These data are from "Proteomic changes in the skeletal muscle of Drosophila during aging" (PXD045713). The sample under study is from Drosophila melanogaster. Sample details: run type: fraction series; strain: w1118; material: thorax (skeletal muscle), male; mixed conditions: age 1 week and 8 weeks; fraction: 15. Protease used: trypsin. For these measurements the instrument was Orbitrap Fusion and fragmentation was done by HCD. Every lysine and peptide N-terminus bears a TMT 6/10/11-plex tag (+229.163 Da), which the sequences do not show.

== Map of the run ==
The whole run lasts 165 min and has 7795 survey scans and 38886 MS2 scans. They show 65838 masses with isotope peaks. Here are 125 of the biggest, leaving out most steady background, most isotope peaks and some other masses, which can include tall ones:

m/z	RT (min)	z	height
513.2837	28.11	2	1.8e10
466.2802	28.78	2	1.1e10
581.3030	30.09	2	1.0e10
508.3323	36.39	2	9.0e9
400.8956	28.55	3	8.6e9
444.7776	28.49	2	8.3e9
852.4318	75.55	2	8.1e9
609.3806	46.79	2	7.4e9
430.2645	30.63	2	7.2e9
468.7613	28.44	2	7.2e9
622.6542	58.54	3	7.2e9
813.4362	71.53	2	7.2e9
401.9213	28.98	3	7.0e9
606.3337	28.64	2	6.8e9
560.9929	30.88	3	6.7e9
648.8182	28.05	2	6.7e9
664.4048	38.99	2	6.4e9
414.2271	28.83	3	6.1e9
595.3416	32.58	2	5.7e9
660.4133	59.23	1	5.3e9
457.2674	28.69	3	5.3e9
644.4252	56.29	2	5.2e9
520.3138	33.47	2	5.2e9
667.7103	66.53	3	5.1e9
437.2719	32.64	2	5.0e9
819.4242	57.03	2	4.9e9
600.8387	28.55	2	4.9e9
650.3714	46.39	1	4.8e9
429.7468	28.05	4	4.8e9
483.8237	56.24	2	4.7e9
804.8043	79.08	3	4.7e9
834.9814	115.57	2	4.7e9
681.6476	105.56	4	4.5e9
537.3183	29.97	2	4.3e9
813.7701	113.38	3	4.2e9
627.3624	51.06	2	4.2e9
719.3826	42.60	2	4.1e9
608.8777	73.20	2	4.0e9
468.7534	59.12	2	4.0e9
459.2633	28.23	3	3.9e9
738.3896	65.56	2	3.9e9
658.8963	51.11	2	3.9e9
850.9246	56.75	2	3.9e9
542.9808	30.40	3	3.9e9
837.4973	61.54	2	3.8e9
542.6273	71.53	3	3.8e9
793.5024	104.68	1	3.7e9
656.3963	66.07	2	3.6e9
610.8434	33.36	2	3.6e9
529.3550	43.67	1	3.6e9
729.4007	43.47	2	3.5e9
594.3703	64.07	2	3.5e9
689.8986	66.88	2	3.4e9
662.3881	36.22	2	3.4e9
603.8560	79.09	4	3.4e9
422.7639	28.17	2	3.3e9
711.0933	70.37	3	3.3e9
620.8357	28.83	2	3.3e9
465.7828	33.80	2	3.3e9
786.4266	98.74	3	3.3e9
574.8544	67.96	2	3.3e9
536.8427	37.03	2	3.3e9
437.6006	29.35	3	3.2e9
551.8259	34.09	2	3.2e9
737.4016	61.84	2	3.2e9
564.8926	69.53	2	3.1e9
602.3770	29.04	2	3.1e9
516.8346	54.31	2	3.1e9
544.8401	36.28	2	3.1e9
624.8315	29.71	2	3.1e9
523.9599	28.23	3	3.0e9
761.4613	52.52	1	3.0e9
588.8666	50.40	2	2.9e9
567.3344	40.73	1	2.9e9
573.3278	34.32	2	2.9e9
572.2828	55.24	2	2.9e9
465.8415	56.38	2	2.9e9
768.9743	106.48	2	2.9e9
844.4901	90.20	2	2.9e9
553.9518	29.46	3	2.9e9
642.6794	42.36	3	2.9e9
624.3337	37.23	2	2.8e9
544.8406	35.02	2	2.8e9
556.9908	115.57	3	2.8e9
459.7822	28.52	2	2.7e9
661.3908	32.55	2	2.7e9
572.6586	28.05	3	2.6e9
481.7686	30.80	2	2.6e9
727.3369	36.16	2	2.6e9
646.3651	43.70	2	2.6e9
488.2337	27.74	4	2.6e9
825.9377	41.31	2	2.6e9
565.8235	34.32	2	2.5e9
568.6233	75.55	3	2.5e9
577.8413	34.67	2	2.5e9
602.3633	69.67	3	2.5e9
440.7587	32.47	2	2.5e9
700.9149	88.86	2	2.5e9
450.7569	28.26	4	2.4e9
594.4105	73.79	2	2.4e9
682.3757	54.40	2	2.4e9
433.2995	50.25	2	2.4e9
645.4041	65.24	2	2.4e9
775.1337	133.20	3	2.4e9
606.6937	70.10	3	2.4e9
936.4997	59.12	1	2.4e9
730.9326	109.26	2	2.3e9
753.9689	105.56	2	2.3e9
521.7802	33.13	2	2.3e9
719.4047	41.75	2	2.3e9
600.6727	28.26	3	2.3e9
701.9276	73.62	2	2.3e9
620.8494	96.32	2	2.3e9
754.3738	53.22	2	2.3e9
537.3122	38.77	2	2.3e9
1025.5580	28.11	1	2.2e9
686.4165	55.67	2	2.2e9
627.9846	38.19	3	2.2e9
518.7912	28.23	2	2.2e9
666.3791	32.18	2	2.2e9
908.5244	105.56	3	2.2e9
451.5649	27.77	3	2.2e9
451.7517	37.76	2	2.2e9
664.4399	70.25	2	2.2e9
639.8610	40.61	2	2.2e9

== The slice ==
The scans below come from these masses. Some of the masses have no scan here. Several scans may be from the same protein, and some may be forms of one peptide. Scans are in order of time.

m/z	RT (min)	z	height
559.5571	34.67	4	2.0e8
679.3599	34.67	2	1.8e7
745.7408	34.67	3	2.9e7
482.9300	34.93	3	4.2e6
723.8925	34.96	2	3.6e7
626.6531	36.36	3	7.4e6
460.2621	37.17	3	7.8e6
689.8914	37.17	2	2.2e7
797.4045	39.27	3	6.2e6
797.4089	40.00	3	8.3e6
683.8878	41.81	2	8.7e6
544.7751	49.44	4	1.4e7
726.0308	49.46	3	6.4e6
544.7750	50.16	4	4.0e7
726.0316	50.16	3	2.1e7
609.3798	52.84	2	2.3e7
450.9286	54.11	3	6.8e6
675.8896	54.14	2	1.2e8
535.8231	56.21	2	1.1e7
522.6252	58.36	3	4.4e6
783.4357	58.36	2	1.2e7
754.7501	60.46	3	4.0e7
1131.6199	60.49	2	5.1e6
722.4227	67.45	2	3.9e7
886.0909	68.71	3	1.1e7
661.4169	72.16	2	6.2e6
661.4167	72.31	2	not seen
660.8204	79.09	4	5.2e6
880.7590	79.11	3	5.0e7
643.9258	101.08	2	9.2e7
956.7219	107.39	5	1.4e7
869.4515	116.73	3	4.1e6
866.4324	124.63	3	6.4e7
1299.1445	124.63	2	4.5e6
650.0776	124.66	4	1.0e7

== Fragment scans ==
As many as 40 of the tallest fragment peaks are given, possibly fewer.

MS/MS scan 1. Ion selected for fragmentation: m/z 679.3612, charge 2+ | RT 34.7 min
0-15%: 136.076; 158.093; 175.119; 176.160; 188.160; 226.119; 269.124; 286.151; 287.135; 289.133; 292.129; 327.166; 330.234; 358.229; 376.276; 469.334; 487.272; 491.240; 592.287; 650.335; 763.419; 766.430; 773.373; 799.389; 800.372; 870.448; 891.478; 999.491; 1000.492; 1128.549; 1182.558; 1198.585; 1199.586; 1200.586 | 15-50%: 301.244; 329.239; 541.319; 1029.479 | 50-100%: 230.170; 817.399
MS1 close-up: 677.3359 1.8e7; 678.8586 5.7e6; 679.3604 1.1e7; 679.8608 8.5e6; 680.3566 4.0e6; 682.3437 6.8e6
Ions assigned:
- 175.12: y1 +R
- 491.24: y4 +GQM
- 592.29: y5 +T
- 817.40: y7 +PQ
- 1029.48: y9 +PD
- 329.24: b1 +V
- 541.32: b3 +PD
- 766.43: b5 +PQ
- 158.09: y1-NH3
- 289.13: y2-NH3
- 799.39: y7-H2O
- 800.37: y7-NH3
- 301.24: a1
- 226.12: internal PQ
- 269.12: internal QTG-H2O
- 287.14: internal QTG
- 327.17: internal PQT
- 230.17: whole tag
Suggested sequence: VPDPQTGQMR
Match confidence: firm

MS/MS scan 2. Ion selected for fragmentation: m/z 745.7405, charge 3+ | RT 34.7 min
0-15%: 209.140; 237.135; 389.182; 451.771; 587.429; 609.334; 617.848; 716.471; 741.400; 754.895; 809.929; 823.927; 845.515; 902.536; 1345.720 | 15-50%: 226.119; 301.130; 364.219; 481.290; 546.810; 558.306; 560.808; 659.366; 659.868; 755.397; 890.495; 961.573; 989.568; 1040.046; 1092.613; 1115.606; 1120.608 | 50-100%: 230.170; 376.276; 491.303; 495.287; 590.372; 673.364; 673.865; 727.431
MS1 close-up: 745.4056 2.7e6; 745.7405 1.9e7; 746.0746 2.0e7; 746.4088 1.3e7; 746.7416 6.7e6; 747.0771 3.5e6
Ions assigned:
- 376.28: y1 +K
- 491.30: y2 +D
- 590.37: y3 +V
- 727.43: y4 +H
- 364.22: y4²⁺
- 890.50: y5 +Y
- 1115.61: y7 +PQ
- 558.31: y7²⁺
- 587.43: b1 +K
- 716.47: b2 +E
- 845.52: b3 +E
- 902.54: b4 +G
- 451.77: b4²⁺
- 989.57: b5 +S
- 495.29: b5²⁺
- 1120.61: b6 +M
- 560.81: b6²⁺
- 609.33: b7²⁺ +P
- 1345.72: b8 +Q
- 673.36: b8²⁺
- 754.90: b9²⁺ +Y
- 961.57: a5
- 1092.61: a6
- 209.14: internal HV-CO
- 226.12: internal PQ
- 237.14: internal HV
- 301.13: internal YH
- 389.18: internal PQY
- 230.17: whole tag
- 673.87: b8²⁺ M+1
- 755.40: b9²⁺ M+1
Suggested sequence: KEEGSMPQYHVDK
Match confidence: firm

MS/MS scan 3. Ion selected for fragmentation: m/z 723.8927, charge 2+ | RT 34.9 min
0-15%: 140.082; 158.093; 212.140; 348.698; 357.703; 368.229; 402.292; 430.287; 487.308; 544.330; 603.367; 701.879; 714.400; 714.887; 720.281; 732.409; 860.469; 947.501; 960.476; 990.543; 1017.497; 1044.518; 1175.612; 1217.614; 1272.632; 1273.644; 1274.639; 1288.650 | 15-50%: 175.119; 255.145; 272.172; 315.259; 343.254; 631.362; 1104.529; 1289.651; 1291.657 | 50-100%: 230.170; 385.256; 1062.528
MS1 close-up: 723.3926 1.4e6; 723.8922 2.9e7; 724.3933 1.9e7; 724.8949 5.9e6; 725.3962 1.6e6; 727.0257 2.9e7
Ions assigned:
- 175.12: y1 +R
- 272.17: y2 +P
- 385.26: y3 +I
- 960.48: y9
- 1017.50: y10 +G
- 1104.53: y11 +S
- 343.25: b1 +L
- 430.29: b2 +S
- 487.31: b3 +G
- 544.33: b4 +G
- 631.36: b5 +S
- 732.41: b6 +T
- 860.47: b7 +Q
- 947.50: b8 +S
- 1062.53: b9 +D
- 1175.61: b10 +I
- 158.09: y1-NH3
- 255.15: y2-NH3
- 368.23: y3-NH3
- 714.40: b6-H2O
- 1044.52: b9-H2O
- 315.26: a1
- 402.29: a2
- 603.37: a5
- 714.89: p-H2O²⁺
- 230.17: whole tag
Suggested sequence: LSGGSTQSDIPR
Match confidence: firm

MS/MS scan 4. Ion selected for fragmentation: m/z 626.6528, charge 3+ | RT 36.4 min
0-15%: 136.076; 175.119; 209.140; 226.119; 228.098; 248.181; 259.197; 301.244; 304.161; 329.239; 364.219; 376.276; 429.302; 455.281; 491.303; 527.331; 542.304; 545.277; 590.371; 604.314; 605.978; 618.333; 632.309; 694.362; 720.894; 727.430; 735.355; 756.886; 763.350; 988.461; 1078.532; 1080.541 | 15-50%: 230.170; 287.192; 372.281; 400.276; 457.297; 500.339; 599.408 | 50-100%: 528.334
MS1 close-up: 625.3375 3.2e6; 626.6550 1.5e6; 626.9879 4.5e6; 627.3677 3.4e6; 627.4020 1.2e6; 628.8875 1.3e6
Against scan 2, this peptide measures about 357.26 Da lighter. Recurring here: scan 2's y1, y2, y3, y4 and y4²⁺. Shifted by that mass: that scan's b4 to 545.28 (b3 here), b5 to 632.31 (b4 here), b6 to 763.35 (b5 here), b8 to 988.46 (b7 here).
Ions assigned:
- 376.28: y1 +K
- 491.30: y2 +D
- 590.37: y3 +V
- 727.43: y4 +H
- 364.22: y4²⁺
- 545.28: b3 +EEG
- 632.31: b4 +S
- 763.35: b5 +M
- 988.46: b7 +PQ
- 604.31: a4
- 735.36: a5
- 136.08: immonium Y
- 230.17: whole tag
Suggested sequence: EEGSMPQYHVDK
Match confidence: good

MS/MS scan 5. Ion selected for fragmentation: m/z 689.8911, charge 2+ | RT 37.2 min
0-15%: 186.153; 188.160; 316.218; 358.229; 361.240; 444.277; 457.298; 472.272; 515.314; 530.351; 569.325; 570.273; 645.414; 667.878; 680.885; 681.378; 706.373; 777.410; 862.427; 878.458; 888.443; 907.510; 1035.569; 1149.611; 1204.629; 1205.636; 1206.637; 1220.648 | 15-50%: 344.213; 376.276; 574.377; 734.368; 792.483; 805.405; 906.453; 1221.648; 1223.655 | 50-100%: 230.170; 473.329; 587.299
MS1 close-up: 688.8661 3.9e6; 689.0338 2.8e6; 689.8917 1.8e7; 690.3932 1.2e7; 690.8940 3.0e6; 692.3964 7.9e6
Ions assigned:
- 376.28: y1 +K
- 473.33: y2 +P
- 574.38: y3 +T
- 645.41: y4 +A
- 792.48: y5 +F
- 907.51: y6 +D
- 1035.57: y7 +Q
- 344.21: b1 +N
- 472.27: b2 +Q
- 587.30: b3 +D
- 734.37: b4 +F
- 805.41: b5 +A
- 906.45: b6 +T
- 570.27: b3-NH3
- 888.44: b6-H2O
- 316.22: a1
- 444.28: a2
- 706.37: a4
- 777.41: a5
- 878.46: a6
- 680.89: p-H2O²⁺
- 681.38: p-NH3²⁺
- 230.17: whole tag
Suggested sequence: NQDFATPK
Match confidence: firm

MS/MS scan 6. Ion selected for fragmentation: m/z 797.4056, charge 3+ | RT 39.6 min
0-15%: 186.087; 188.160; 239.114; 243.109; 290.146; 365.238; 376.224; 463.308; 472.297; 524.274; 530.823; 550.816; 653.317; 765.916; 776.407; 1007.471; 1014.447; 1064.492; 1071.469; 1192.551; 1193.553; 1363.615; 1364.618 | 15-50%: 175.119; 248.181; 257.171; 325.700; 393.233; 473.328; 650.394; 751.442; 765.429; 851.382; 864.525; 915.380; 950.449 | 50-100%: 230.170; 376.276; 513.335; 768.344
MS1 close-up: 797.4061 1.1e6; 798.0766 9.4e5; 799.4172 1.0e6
Ions assigned:
- 376.28: y1 +K
- 513.34: y2 +H
- 257.17: y2²⁺
- 650.39: y3 +H
- 325.70: y3²⁺
- 751.44: y4 +T
- 376.22: y4²⁺
- 864.53: y5 +L
- 393.23: b1 +Y
- 524.27: b2 +M
- 653.32: b3 +E
- 768.34: b4 +D
- 915.38: b5 +M(+15.99)
- 1014.45: b6 +V
- 1071.47: b7 +G
- 851.38: b5-CH4SO
- 950.45: b6-CH4SO
- 1007.47: b7-CH4SO
- 1064.49: b8-CH4SO
- 1192.55: b9-CH4SO
- 1363.62: b11-CH4SO
- 365.24: a1
- 186.09: internal GQ
- 239.11: internal TH
- 243.11: internal GGQ
- 230.17: whole tag
- 1193.55: b9-CH4SO M+1
- 1364.62: b11-CH4SO M+1
Suggested sequence: YMEDM(+15.99)VGGQGNVLTHHK
Match confidence: firm

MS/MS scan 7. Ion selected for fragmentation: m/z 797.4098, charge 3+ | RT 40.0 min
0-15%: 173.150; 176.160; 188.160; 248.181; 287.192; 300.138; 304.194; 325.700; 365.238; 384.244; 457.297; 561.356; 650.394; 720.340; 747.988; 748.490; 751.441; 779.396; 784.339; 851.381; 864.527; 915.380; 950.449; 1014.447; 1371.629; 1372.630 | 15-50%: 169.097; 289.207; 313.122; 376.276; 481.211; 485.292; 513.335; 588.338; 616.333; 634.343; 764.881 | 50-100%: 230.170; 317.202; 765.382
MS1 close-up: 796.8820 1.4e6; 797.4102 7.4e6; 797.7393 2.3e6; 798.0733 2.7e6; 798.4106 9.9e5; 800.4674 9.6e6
The same precursor as scan 6 and at about the same time. A modification may sit on another residue here, which would move the fragments between the two sites. Recurring here: that scan's b5, b6, y1, y2, y3, y3²⁺, y4 and y5.
Ions assigned:
- 376.28: y1 +K
- 513.34: y2 +H
- 650.39: y3 +H
- 325.70: y3²⁺
- 751.44: y4 +T
- 864.53: y5 +L
- 784.34: b4
- 915.38: b5 +M
- 1014.45: b6 +V
- 720.34: b4-CH4SO
- 851.38: b5-CH4SO
- 950.45: b6-CH4SO
- 365.24: a1
- 230.17: whole tag
Suggested sequence: YM(+15.99)EDMVGGQGNVLTHHK
Match confidence: good

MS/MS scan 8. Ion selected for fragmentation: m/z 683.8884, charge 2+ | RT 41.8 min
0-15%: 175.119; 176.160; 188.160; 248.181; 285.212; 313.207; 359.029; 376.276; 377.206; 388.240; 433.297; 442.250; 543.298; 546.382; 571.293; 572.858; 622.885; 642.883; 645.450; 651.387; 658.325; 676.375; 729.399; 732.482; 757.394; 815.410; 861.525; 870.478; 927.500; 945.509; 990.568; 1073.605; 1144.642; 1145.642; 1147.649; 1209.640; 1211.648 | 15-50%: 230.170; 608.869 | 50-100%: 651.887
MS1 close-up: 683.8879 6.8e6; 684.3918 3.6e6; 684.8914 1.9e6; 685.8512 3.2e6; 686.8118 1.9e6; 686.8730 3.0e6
Ions assigned:
- 376.28: y1 +K
- 433.30: y2 +G
- 546.38: y3 +L
- 645.45: y4 +V
- 732.48: y5 +S
- 861.53: y6 +E
- 990.57: y7 +E
- 377.21: b1 +M(+15.99)
- 442.25: b2-CH4SO
- 571.29: b3-CH4SO
- 658.33: b4-CH4SO
- 757.39: b5-CH4SO
- 870.48: b6-CH4SO
- 927.50: b7-CH4SO
- 651.89: p-CH4SO²⁺
- 230.17: whole tag
Suggested sequence: M(+15.99)EESVLGK
Match confidence: good

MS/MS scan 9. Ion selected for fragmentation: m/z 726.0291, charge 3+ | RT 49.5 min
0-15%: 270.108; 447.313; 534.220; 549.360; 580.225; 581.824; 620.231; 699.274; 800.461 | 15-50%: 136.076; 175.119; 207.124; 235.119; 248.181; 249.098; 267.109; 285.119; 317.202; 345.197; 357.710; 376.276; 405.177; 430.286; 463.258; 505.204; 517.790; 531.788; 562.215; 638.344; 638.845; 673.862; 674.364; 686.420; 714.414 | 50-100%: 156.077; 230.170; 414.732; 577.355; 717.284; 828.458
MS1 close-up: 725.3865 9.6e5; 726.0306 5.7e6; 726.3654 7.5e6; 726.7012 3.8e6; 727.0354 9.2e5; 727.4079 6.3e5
Ions assigned:
- 156.08: y1 +H
- 285.12: y2 +E
- 505.20: y4 +GY
- 620.23: y5 +D
- 717.28: y6 +P
- 317.20: b1 +S
- 430.29: b2 +L
- 577.36: b3 +F
- 714.41: b4 +H
- 357.71: b4²⁺
- 828.46: b5 +N
- 414.73: b5²⁺
- 463.26: b6²⁺ +P
- 531.79: b7²⁺ +H
- 638.34: b9²⁺ +VN
- 673.86: b10²⁺ +A
- 267.11: y2-H2O
- 699.27: y6-H2O
- 549.36: a3
- 686.42: a4
- 800.46: a5
- 207.12: internal PH-CO
- 235.12: internal PH
- 270.11: internal PDG
- 562.22: internal PDGYE
- 136.08: immonium Y
- 230.17: whole tag
- 638.85: b9²⁺ M+1
- 674.36: b10²⁺ M+1
Suggested sequence: SLFHNPHVNALPDGYEH
Match confidence: firm

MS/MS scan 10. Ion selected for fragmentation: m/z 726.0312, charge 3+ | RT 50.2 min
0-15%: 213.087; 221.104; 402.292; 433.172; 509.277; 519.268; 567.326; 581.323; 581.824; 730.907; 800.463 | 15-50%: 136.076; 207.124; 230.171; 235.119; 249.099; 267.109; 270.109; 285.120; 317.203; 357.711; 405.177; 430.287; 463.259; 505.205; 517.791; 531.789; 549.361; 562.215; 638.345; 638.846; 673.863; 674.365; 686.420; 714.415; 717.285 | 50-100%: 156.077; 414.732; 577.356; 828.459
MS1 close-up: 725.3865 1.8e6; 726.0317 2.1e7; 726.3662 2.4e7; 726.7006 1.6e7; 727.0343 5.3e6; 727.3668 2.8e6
The same precursor as scan 9. Recurring here: scan 9's b6²⁺, b7²⁺, b9²⁺, b10²⁺, y1, y2, y4 and y6.
Ions assigned:
- 156.08: y1 +H
- 285.12: y2 +E
- 505.21: y4 +GY
- 717.29: y6 +PD
- 317.20: b1 +S
- 430.29: b2 +L
- 577.36: b3 +F
- 714.42: b4 +H
- 357.71: b4²⁺
- 828.46: b5 +N
- 414.73: b5²⁺
- 463.26: b6²⁺ +P
- 531.79: b7²⁺ +H
- 581.32: b8²⁺ +V
- 638.35: b9²⁺ +N
- 673.86: b10²⁺ +A
- 267.11: y2-H2O
- 402.29: a2
- 549.36: a3
- 686.42: a4
- 800.46: a5
- 207.12: internal PH-CO
- 213.09: internal PD
- 235.12: internal PH
- 270.11: internal PDG
- 433.17: internal PDGY
- 519.27: internal PHVNA
- 562.22: internal PDGYE
- 136.08: immonium Y
- 230.17: whole tag
- 581.82: b8²⁺ M+1
- 638.85: b9²⁺ M+1
- 674.37: b10²⁺ M+1
Suggested sequence: SLFHNPHVNALPDGYEH
Match confidence: firm

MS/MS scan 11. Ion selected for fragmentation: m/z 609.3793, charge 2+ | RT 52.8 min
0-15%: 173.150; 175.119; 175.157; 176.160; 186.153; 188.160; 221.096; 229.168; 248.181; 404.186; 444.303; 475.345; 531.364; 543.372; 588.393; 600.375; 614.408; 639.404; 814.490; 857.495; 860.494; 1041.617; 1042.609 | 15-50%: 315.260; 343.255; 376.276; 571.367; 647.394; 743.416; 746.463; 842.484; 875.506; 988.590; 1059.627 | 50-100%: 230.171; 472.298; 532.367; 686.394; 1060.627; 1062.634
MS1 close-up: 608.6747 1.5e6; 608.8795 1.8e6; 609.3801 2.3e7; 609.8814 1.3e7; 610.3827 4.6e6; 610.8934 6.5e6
Ions assigned:
- 376.28: y1 +K
- 475.35: y2 +V
- 532.37: y3 +G
- 647.39: y4 +D
- 746.46: y5 +V
- 875.51: y6 +E
- 343.26: b1 +L
- 472.30: b2 +E
- 571.37: b3 +V
- 686.39: b4 +D
- 743.42: b5 +G
- 842.48: b6 +V
- 857.50: y6-H2O
- 315.26: a1
- 444.30: a2
- 543.37: a3
- 814.49: a6
- 600.38: p-H2O²⁺
- 230.17: whole tag
Suggested sequence: LEVDGVK
Match confidence: good

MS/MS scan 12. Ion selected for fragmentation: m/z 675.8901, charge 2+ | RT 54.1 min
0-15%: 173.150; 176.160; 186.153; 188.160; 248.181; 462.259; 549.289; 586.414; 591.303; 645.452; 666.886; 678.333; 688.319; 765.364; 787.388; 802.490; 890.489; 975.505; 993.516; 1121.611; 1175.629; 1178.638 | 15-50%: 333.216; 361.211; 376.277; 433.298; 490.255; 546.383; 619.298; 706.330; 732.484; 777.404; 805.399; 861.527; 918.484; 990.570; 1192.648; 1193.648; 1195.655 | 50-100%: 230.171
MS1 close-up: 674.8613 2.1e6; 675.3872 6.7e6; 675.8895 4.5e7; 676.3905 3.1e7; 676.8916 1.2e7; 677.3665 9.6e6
Relative to scan 8, the neutral mass is about 16.00 Da lighter. The peaks in common include that scan's y1, y2, y3, y4, y5, y6 and y7. Shifted by that mass: that scan's b1 to 361.21.
Ions assigned:
- 376.28: y1 +K
- 433.30: y2 +G
- 546.38: y3 +L
- 645.45: y4 +V
- 732.48: y5 +S
- 861.53: y6 +E
- 990.57: y7 +E
- 361.21: b1 +M
- 490.26: b2 +E
- 619.30: b3 +E
- 706.33: b4 +S
- 805.40: b5 +V
- 918.48: b6 +L
- 975.51: b7 +G
- 688.32: b4-H2O
- 787.39: b5-H2O
- 333.22: a1
- 462.26: a2
- 591.30: a3
- 678.33: a4
- 777.40: a5
- 890.49: a6
- 666.89: p-H2O²⁺
- 230.17: whole tag
Suggested sequence: MEESVLGK
Match confidence: firm

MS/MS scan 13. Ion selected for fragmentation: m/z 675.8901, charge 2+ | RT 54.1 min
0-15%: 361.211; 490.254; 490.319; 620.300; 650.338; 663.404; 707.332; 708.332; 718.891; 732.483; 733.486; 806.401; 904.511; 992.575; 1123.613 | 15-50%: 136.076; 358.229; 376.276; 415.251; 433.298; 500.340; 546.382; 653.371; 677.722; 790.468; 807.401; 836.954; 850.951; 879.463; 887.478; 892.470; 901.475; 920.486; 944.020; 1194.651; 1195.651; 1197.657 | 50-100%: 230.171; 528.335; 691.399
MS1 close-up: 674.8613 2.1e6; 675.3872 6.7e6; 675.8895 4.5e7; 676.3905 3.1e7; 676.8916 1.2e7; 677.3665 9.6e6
Same precursor as scan 12 and at about the same time. Recurring here: scan 12's b1, b2, y1, y2, y3 and y5.
Ions assigned:
- 376.28: y1 +K
- 433.30: y2 +G
- 546.38: y3 +L
- 732.48: y5 +SV
- 361.21: b1 +M
- 490.25: b2 +E
- 358.23: y5-NH3²⁺
- 230.17: whole tag
Suggested sequence: MEESVLGK
Match confidence: good

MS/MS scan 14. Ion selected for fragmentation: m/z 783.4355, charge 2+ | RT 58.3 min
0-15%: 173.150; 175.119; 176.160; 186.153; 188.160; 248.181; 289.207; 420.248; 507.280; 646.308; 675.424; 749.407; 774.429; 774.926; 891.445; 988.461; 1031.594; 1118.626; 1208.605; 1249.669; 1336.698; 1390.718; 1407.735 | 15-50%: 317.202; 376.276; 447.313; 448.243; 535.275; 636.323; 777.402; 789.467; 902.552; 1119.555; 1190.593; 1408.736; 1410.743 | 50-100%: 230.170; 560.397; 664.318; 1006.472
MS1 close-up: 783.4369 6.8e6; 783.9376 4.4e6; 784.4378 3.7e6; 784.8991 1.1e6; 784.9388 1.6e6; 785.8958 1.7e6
Ions assigned:
- 376.28: y1 +K
- 447.31: y2 +A
- 560.40: y3 +L
- 675.42: y4 +D
- 789.47: y5 +N
- 902.55: y6 +I
- 1031.59: y7 +E
- 1118.63: y8 +S
- 1249.67: y9 +M
- 317.20: b1 +S
- 448.24: b2 +M
- 535.28: b3 +S
- 664.32: b4 +E
- 777.40: b5 +I
- 891.45: b6 +N
- 1006.47: b7 +D
- 1119.56: b8 +L
- 1190.59: b9 +A
- 646.31: b4-H2O
- 988.46: b7-H2O
- 289.21: a1
- 420.25: a2
- 507.28: a3
- 636.32: a4
- 749.41: a5
- 774.43: p-H2O²⁺
- 774.93: p-NH3²⁺
- 230.17: whole tag
Suggested sequence: SMSEINDLAK
Match confidence: firm

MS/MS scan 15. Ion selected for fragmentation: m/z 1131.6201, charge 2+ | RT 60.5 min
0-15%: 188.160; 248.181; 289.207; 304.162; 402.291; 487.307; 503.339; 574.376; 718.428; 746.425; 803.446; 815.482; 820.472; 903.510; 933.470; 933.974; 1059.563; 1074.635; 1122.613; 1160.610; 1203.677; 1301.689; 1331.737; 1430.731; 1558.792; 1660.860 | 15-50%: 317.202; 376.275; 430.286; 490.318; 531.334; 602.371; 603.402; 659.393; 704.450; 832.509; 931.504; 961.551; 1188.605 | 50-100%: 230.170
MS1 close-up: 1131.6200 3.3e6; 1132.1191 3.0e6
Ions assigned:
- 376.28: y1 +K
- 490.32: y2 +N
- 603.40: y3 +I
- 704.45: y4 +T
- 832.51: y5 +Q
- 961.55: y6 +E
- 1074.64: y7 +I
- 1203.68: y8 +E
- 1331.74: y9 +Q
- 1660.86: y13
- 317.20: b1 +S
- 430.29: b2 +L
- 531.33: b3 +T
- 602.37: b4 +A
- 659.39: b5 +G
- 746.43: b6 +S
- 803.45: b7 +G
- 931.50: b8 +Q
- 1059.56: b9 +Q
- 1188.61: b10 +E
- 1301.69: b11 +I
- 1430.73: b12 +E
- 1558.79: b13 +Q
- 815.48: y5-NH3
- 289.21: a1
- 402.29: a2
- 503.34: a3
- 574.38: a4
- 718.43: a6
- 903.51: a8
- 1160.61: a10
- 1122.61: p-H2O²⁺
- 230.17: whole tag
Suggested sequence: SLTAGSGQQEIEQTINK
Match confidence: firm

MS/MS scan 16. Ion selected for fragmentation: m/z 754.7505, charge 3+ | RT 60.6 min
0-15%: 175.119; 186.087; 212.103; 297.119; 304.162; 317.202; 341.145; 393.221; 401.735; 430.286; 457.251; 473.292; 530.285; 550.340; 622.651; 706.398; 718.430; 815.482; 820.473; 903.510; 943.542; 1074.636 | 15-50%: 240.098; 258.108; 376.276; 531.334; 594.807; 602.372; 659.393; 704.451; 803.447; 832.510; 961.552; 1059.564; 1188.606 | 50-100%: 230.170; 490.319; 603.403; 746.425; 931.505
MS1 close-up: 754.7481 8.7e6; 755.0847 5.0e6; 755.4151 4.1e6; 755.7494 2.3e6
Same neutral mass as scan 15, in a different charge state and at about the same time. Shared peaks include scan 15's b10, y1, y2, y3, y4, y5, y6 and y7.
Ions assigned:
- 376.28: y1 +K
- 490.32: y2 +N
- 603.40: y3 +I
- 704.45: y4 +T
- 832.51: y5 +Q
- 961.55: y6 +E
- 1074.64: y7 +I
- 317.20: b1 +S
- 430.29: b2 +L
- 531.33: b3 +T
- 602.37: b4 +A
- 659.39: b5 +G
- 746.43: b6 +S
- 803.45: b7 +G
- 931.51: b8 +Q
- 1059.56: b9 +Q
- 1188.61: b10 +E
- 473.29: y2-NH3
- 815.48: y5-NH3
- 943.54: y6-H2O
- 718.43: a6
- 903.51: a8
- 186.09: internal GQ
- 240.10: internal QE-H2O
- 258.11: internal QE
- 230.17: whole tag
Suggested sequence: SLTAGSGQQEIEQTINK
Match confidence: firm

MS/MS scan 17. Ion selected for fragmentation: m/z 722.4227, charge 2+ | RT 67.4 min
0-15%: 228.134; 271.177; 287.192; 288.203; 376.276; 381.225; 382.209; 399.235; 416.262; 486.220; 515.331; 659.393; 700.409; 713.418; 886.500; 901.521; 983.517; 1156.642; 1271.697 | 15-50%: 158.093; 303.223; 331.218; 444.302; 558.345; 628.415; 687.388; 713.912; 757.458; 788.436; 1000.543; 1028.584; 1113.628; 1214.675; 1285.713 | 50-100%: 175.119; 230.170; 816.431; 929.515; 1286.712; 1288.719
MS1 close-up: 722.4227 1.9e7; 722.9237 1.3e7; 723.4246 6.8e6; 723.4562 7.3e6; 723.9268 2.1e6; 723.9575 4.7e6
Ions assigned:
- 175.12: y1 +R
- 288.20: y2 +L
- 416.26: y3 +Q
- 515.33: y4 +V
- 628.42: y5 +L
- 757.46: y6 +E
- 886.50: y7 +E
- 1000.54: y8 +N
- 1113.63: y9 +L
- 331.22: b1 +T
- 444.30: b2 +L
- 558.35: b3 +N
- 687.39: b4 +E
- 816.43: b5 +E
- 929.52: b6 +L
- 1028.58: b7 +V
- 1156.64: b8 +Q
- 158.09: y1-NH3
- 271.18: y2-NH3
- 399.24: y3-NH3
- 983.52: y8-NH3
- 303.22: a1
- 659.39: a4
- 788.44: a5
- 901.52: a6
- 713.42: p-H2O²⁺
- 713.91: p-NH3²⁺
- 228.13: internal LN
- 486.22: internal LNEE
- 230.17: whole tag
Suggested sequence: TLNEELVQLR
Match confidence: firm

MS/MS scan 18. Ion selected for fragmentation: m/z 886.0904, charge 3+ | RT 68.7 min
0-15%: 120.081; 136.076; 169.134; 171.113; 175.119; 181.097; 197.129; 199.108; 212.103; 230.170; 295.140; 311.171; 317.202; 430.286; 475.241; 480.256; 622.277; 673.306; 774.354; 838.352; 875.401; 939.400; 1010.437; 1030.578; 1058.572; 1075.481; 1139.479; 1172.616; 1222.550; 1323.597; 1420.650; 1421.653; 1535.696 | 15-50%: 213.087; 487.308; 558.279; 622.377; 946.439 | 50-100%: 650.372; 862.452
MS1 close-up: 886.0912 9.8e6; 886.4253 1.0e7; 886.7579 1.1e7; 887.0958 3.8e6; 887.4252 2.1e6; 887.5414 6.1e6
Ions assigned:
- 175.12: y1 +R
- 475.24: y3 +YH
- 622.28: y4 +M(+15.99)
- 838.35: y6 +TD
- 939.40: y7 +T
- 1010.44: y8 +A
- 1139.48: y9 +E
- 317.20: b1 +S
- 430.29: b2 +L
- 487.31: b3 +G
- 650.37: b4 +Y
- 862.45: b6 +PD
- 1058.57: b8 +PV
- 1172.62: b9 +N
- 558.28: y4-CH4SO
- 673.31: y5-CH4SO
- 774.35: y6-CH4SO
- 875.40: y7-CH4SO
- 946.44: y8-CH4SO
- 1075.48: y9-CH4SO
- 1222.55: y10-CH4SO
- 1323.60: y11-CH4SO
- 1420.65: y12-CH4SO
- 622.38: a4
- 1030.58: a8
- 169.13: internal PV-CO
- 171.11: internal LG
- 181.10: internal PT-H2O
- 197.13: internal PV
- 199.11: internal PT
- 212.10: internal NP
- 213.09: internal PD
- 311.17: internal PVN
- 120.08: immonium F
- 136.08: immonium Y
- 230.17: whole tag
- 1421.65: y12-CH4SO M+1
Suggested sequence: SLGYPDPVNPTFEATTDM(+15.99)YHR
Match confidence: firm

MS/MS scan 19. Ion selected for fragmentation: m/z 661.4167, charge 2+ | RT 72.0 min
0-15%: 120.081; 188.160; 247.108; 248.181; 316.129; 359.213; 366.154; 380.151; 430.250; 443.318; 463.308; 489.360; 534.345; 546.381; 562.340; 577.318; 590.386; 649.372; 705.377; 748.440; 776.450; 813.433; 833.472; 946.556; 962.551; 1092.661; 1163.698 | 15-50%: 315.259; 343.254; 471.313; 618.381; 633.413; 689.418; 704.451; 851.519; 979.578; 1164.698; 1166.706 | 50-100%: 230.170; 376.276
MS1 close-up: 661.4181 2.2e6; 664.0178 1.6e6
Ions assigned:
- 376.28: y1 +K
- 489.36: y2 +L
- 546.38: y3 +G
- 633.41: y4 +S
- 704.45: y5 +A
- 851.52: y6 +F
- 979.58: y7 +Q
- 343.25: b1 +L
- 471.31: b2 +Q
- 618.38: b3 +F
- 689.42: b4 +A
- 776.45: b5 +S
- 833.47: b6 +G
- 946.56: b7 +L
- 962.55: y7-NH3
- 315.26: a1
- 443.32: a2
- 590.39: a3
- 120.08: immonium F
- 230.17: whole tag
Suggested sequence: LQFASGLK
Match confidence: firm

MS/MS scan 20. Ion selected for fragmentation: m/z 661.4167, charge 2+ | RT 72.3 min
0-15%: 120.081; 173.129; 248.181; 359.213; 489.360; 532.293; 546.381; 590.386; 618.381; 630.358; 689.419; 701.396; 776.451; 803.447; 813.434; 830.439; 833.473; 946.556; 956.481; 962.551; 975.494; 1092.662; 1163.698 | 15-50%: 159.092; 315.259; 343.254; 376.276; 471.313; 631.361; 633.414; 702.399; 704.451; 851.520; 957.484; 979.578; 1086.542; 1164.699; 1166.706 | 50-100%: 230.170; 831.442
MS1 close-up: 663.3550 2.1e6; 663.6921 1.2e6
Same precursor as scan 19 and at about the same time. Shared peaks include scan 19's b7, y1, y2, y3, y4, y5, y6 and y7.
Ions assigned:
- 376.28: y1 +K
- 489.36: y2 +L
- 546.38: y3 +G
- 633.41: y4 +S
- 704.45: y5 +A
- 851.52: y6 +F
- 979.58: y7 +Q
- 343.25: b1 +L
- 471.31: b2 +Q
- 618.38: b3 +F
- 689.42: b4 +A
- 776.45: b5 +S
- 833.47: b6 +G
- 946.56: b7 +L
- 962.55: y7-NH3
- 315.26: a1
- 590.39: a3
- 120.08: immonium F
- 230.17: whole tag
Suggested sequence: LQFASGLK
Match confidence: firm

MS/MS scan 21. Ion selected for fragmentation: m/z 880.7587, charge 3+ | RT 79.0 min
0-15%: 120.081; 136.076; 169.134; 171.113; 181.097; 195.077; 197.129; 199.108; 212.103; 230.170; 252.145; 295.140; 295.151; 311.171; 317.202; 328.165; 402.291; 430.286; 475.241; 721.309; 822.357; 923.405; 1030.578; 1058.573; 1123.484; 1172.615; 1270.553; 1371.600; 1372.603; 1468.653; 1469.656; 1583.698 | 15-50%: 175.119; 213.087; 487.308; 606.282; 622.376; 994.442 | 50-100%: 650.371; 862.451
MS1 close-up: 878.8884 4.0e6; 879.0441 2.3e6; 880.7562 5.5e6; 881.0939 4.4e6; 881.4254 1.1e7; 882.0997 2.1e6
Against scan 18, this peptide measures about 16.00 Da lighter. The peaks in common include that scan's b2, b3, b4, b6, b8, b9, y1 and y3. Moved by the same mass: that scan's y4 to 606.28, y6 to 822.36, y7 to 923.41, y8 to 994.44, y9 to 1123.48.
Ions assigned:
- 175.12: y1 +R
- 475.24: y3 +YH
- 606.28: y4 +M
- 721.31: y5 +D
- 822.36: y6 +T
- 923.41: y7 +T
- 994.44: y8 +A
- 1123.48: y9 +E
- 1270.55: y10 +F
- 1371.60: y11 +T
- 1468.65: y12 +P
- 317.20: b1 +S
- 430.29: b2 +L
- 487.31: b3 +G
- 650.37: b4 +Y
- 862.45: b6 +PD
- 1058.57: b8 +PV
- 1172.62: b9 +N
- 295.15: y2-NH3
- 402.29: a2
- 622.38: a4
- 1030.58: a8
- 169.13: internal PV-CO
- 171.11: internal LG
- 181.10: internal PT-H2O
- 197.13: internal PV
- 199.11: internal PT
- 212.10: internal NP
- 213.09: internal PD
- 311.17: internal PVN
- 120.08: immonium F
- 136.08: immonium Y
- 230.17: whole tag
- 1372.60: y11 M+1
- 1469.66: y12 M+1
Suggested sequence: SLGYPDPVNPTFEATTDMYHR
Match confidence: firm

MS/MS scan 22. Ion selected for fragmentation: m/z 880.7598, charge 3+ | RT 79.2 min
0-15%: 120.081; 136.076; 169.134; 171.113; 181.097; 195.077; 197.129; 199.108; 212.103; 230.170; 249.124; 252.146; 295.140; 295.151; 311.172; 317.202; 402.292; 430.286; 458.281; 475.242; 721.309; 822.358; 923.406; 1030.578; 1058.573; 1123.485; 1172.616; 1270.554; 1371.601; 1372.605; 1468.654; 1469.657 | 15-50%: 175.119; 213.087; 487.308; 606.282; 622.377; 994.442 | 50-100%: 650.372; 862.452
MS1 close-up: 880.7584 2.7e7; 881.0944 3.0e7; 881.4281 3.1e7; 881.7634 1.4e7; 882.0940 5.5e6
Same precursor as scan 21 and at about the same time. Recurring here: scan 21's y5, y6, y7, y8, y9, y10, y11 and y12.
Ions assigned:
- 175.12: y1 +R
- 475.24: y3 +YH
- 606.28: y4 +M
- 721.31: y5 +D
- 822.36: y6 +T
- 923.41: y7 +T
- 994.44: y8 +A
- 1123.49: y9 +E
- 1270.55: y10 +F
- 1371.60: y11 +T
- 1468.65: y12 +P
- 317.20: b1 +S
- 430.29: b2 +L
- 487.31: b3 +G
- 650.37: b4 +Y
- 862.45: b6 +PD
- 1058.57: b8 +PV
- 1172.62: b9 +N
- 295.15: y2-NH3
- 402.29: a2
- 622.38: a4
- 1030.58: a8
- 169.13: internal PV-CO
- 171.11: internal LG
- 181.10: internal PT-H2O
- 197.13: internal PV
- 199.11: internal PT
- 212.10: internal NP
- 213.09: internal PD
- 249.12: internal TF
- 311.17: internal PVN
- 120.08: immonium F
- 136.08: immonium Y
- 230.17: whole tag
- 1372.61: y11 M+1
- 1469.66: y12 M+1
Suggested sequence: SLGYPDPVNPTFEATTDMYHR
Match confidence: firm

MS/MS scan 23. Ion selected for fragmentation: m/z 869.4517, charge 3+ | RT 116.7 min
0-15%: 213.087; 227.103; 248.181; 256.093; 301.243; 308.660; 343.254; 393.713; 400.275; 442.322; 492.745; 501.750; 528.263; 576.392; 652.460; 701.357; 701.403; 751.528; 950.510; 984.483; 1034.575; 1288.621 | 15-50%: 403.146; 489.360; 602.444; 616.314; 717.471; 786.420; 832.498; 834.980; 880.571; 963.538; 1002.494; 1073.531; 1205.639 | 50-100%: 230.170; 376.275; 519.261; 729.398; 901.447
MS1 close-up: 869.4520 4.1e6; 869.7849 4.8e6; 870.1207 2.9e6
Ions assigned:
- 376.28: y1 +K
- 489.36: y2 +I
- 602.44: y3 +L
- 717.47: y4 +D
- 832.50: y5 +D
- 963.54: y6 +M
- 1034.58: y7 +A
- 1205.64: y9 +GN
- 519.26: b3 +SSD
- 616.31: b4 +P
- 729.40: b5 +L
- 786.42: b6 +G
- 901.45: b7 +D
- 1002.49: b8 +T
- 1073.53: b9 +A
- 1288.62: b11 +TN
- 984.48: b8-H2O
- 701.40: a5
- 213.09: internal DP
- 230.17: whole tag
Suggested sequence: SSDPLGDTATNLGNAMDDLIK
Match confidence: firm

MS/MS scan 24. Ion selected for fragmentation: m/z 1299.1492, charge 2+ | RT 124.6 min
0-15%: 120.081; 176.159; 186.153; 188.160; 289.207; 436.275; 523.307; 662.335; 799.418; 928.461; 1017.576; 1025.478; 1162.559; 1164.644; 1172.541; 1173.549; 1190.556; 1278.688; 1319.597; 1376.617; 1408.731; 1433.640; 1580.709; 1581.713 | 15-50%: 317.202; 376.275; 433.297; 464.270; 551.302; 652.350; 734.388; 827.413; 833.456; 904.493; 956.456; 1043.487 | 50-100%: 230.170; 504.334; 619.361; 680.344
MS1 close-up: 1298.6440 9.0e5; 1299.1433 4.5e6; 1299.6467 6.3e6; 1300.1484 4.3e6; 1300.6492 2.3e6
Ions assigned:
- 376.28: y1 +K
- 433.30: y2 +G
- 504.33: y3 +A
- 619.36: y4 +D
- 734.39: y5 +D
- 833.46: y6 +V
- 904.49: y7 +A
- 1017.58: y8 +L
- 1164.64: y9 +F
- 1278.69: y11 +GG
- 317.20: b1 +S
- 464.27: b2 +F
- 551.30: b3 +S
- 680.34: b4 +E
- 827.41: b5 +F
- 956.46: b6 +E
- 1043.49: b7 +S
- 1190.56: b8 +F
- 1319.60: b9 +E
- 1376.62: b10 +G
- 1433.64: b11 +G
- 1580.71: b12 +F
- 662.34: b4-H2O
- 1025.48: b7-H2O
- 1172.54: b8-H2O
- 289.21: a1
- 436.28: a2
- 523.31: a3
- 652.35: a4
- 799.42: a5
- 928.46: a6
- 1162.56: a8
- 120.08: immonium F
- 230.17: whole tag
- 1173.55: b8-H2O M+1
- 1581.71: b12 M+1
Suggested sequence: SFSEFESFEGGFLAVDDAGK
Match confidence: firm

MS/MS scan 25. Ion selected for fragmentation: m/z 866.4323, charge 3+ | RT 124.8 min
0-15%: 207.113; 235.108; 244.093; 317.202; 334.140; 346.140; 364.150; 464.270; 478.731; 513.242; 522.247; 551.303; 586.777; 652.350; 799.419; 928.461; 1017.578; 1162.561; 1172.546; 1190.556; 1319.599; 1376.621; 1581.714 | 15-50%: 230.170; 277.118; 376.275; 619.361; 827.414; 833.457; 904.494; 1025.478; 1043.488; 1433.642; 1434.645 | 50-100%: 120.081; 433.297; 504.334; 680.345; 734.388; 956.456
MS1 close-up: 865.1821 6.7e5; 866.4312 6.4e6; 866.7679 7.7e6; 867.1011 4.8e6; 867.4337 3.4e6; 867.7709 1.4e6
Same neutral mass as scan 24, in a different charge state and at about the same time. Recurring here: scan 24's y1, y2, y3, y4, y5, y6, y7 and y8.
Ions assigned:
- 376.28: y1 +K
- 433.30: y2 +G
- 504.33: y3 +A
- 619.36: y4 +D
- 734.39: y5 +D
- 833.46: y6 +V
- 904.49: y7 +A
- 1017.58: y8 +L
- 317.20: b1 +S
- 464.27: b2 +F
- 551.30: b3 +S
- 680.35: b4 +E
- 827.41: b5 +F
- 956.46: b6 +E
- 1043.49: b7 +S
- 1190.56: b8 +F
- 1319.60: b9 +E
- 1376.62: b10 +G
- 1433.64: b11 +G
- 1025.48: b7-H2O
- 1172.55: b8-H2O
- 652.35: a4
- 799.42: a5
- 928.46: a6
- 1162.56: a8
- 207.11: internal FS-CO
- 235.11: internal FS
- 244.09: internal EGG
- 277.12: internal EF
- 334.14: internal FEG
- 346.14: internal FSE-H2O
- 364.15: internal FSE
- 120.08: immonium F
- 230.17: whole tag
- 1434.65: b11 M+1
Suggested sequence: SFSEFESFEGGFLAVDDAGK
Match confidence: firm

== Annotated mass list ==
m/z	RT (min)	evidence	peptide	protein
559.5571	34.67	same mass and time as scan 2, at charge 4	KEEGSMPQYHVDK	slgA
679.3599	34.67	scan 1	VPDPQTGQMR	slgA
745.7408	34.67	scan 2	KEEGSMPQYHVDK	slgA
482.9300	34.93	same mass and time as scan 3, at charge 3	LSGGSTQSDIPR	Uncharacterized protein, isoform D (M9PCE3)
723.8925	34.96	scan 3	LSGGSTQSDIPR	Uncharacterized protein, isoform D (M9PCE3)
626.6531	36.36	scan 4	EEGSMPQYHVDK	slgA
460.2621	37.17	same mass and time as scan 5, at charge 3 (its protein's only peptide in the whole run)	NQDFATPK	SpdS (rests on one peptide)
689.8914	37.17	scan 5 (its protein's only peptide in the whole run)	NQDFATPK	SpdS (rests on one peptide)
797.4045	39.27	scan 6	YMEDM(+15.99)VGGQGNVLTHHK	slgA
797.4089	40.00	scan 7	YM(+15.99)EDMVGGQGNVLTHHK	slgA
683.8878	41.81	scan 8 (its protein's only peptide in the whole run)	M(+15.99)EESVLGK	lic (rests on one peptide)
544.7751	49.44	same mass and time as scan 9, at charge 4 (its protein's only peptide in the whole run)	SLFHNPHVNALPDGYEH	levy (rests on one peptide)
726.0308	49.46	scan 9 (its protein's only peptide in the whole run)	SLFHNPHVNALPDGYEH	levy (rests on one peptide)
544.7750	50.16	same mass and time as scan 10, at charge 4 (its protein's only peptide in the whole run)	SLFHNPHVNALPDGYEH	levy (rests on one peptide)
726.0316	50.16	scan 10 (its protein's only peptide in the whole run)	SLFHNPHVNALPDGYEH	levy (rests on one peptide)
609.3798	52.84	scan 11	LEVDGVK	Sarm
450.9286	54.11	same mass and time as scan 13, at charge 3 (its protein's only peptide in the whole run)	MEESVLGK	lic (rests on one peptide)
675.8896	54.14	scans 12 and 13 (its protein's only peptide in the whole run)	MEESVLGK	lic (rests on one peptide)
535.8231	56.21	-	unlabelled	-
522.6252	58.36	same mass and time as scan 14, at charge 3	SMSEINDLAK	Sarm
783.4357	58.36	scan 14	SMSEINDLAK	Sarm
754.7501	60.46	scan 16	SLTAGSGQQEIEQTINK	Sarm
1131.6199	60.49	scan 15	SLTAGSGQQEIEQTINK	Sarm
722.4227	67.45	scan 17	TLNEELVQLR	Uncharacterized protein, isoform D (M9PCE3)
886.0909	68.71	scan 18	SLGYPDPVNPTFEATTDM(+15.99)YHR	slgA
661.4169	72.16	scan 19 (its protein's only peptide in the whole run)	LQFASGLK	yellow-d2 (rests on one peptide)
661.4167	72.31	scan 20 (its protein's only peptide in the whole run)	LQFASGLK	yellow-d2 (rests on one peptide)
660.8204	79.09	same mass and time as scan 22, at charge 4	SLGYPDPVNPTFEATTDMYHR	slgA
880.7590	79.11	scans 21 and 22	SLGYPDPVNPTFEATTDMYHR	slgA
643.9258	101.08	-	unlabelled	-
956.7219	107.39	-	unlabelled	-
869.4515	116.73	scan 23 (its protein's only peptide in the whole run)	SSDPLGDTATNLGNAMDDLIK	HUWE1 (rests on one peptide)
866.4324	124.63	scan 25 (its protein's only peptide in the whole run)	SFSEFESFEGGFLAVDDAGK	DhpD (rests on one peptide)
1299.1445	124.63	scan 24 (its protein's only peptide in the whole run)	SFSEFESFEGGFLAVDDAGK	DhpD (rests on one peptide)
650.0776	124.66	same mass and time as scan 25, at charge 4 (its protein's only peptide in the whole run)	SFSEFESFEGGFLAVDDAGK	DhpD (rests on one peptide)

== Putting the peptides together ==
- Scans 1, 2, 4, 6, 7, 18, 21 and 22: 5 peptides of Proline dehydrogenase 1, mitochondrial (slgA, Q04499). These scans cover residues 234-246, 331-347, 401-410 and 524-544 of its 681 residues.
- Scans 3 and 17: 2 peptides of Uncharacterized protein, isoform D (Dmel\CG18304, M9PCE3). These scans cover residues 837-846 and 1761-1772 of its 1901 residues.
- Scans 11, 14, 15 and 16: 3 peptides of NAD(+) hydrolase sarm1 (Sarm, Q6IDD9). These scans cover residues 16-25, 201-207 and 323-339 of its 1360 residues.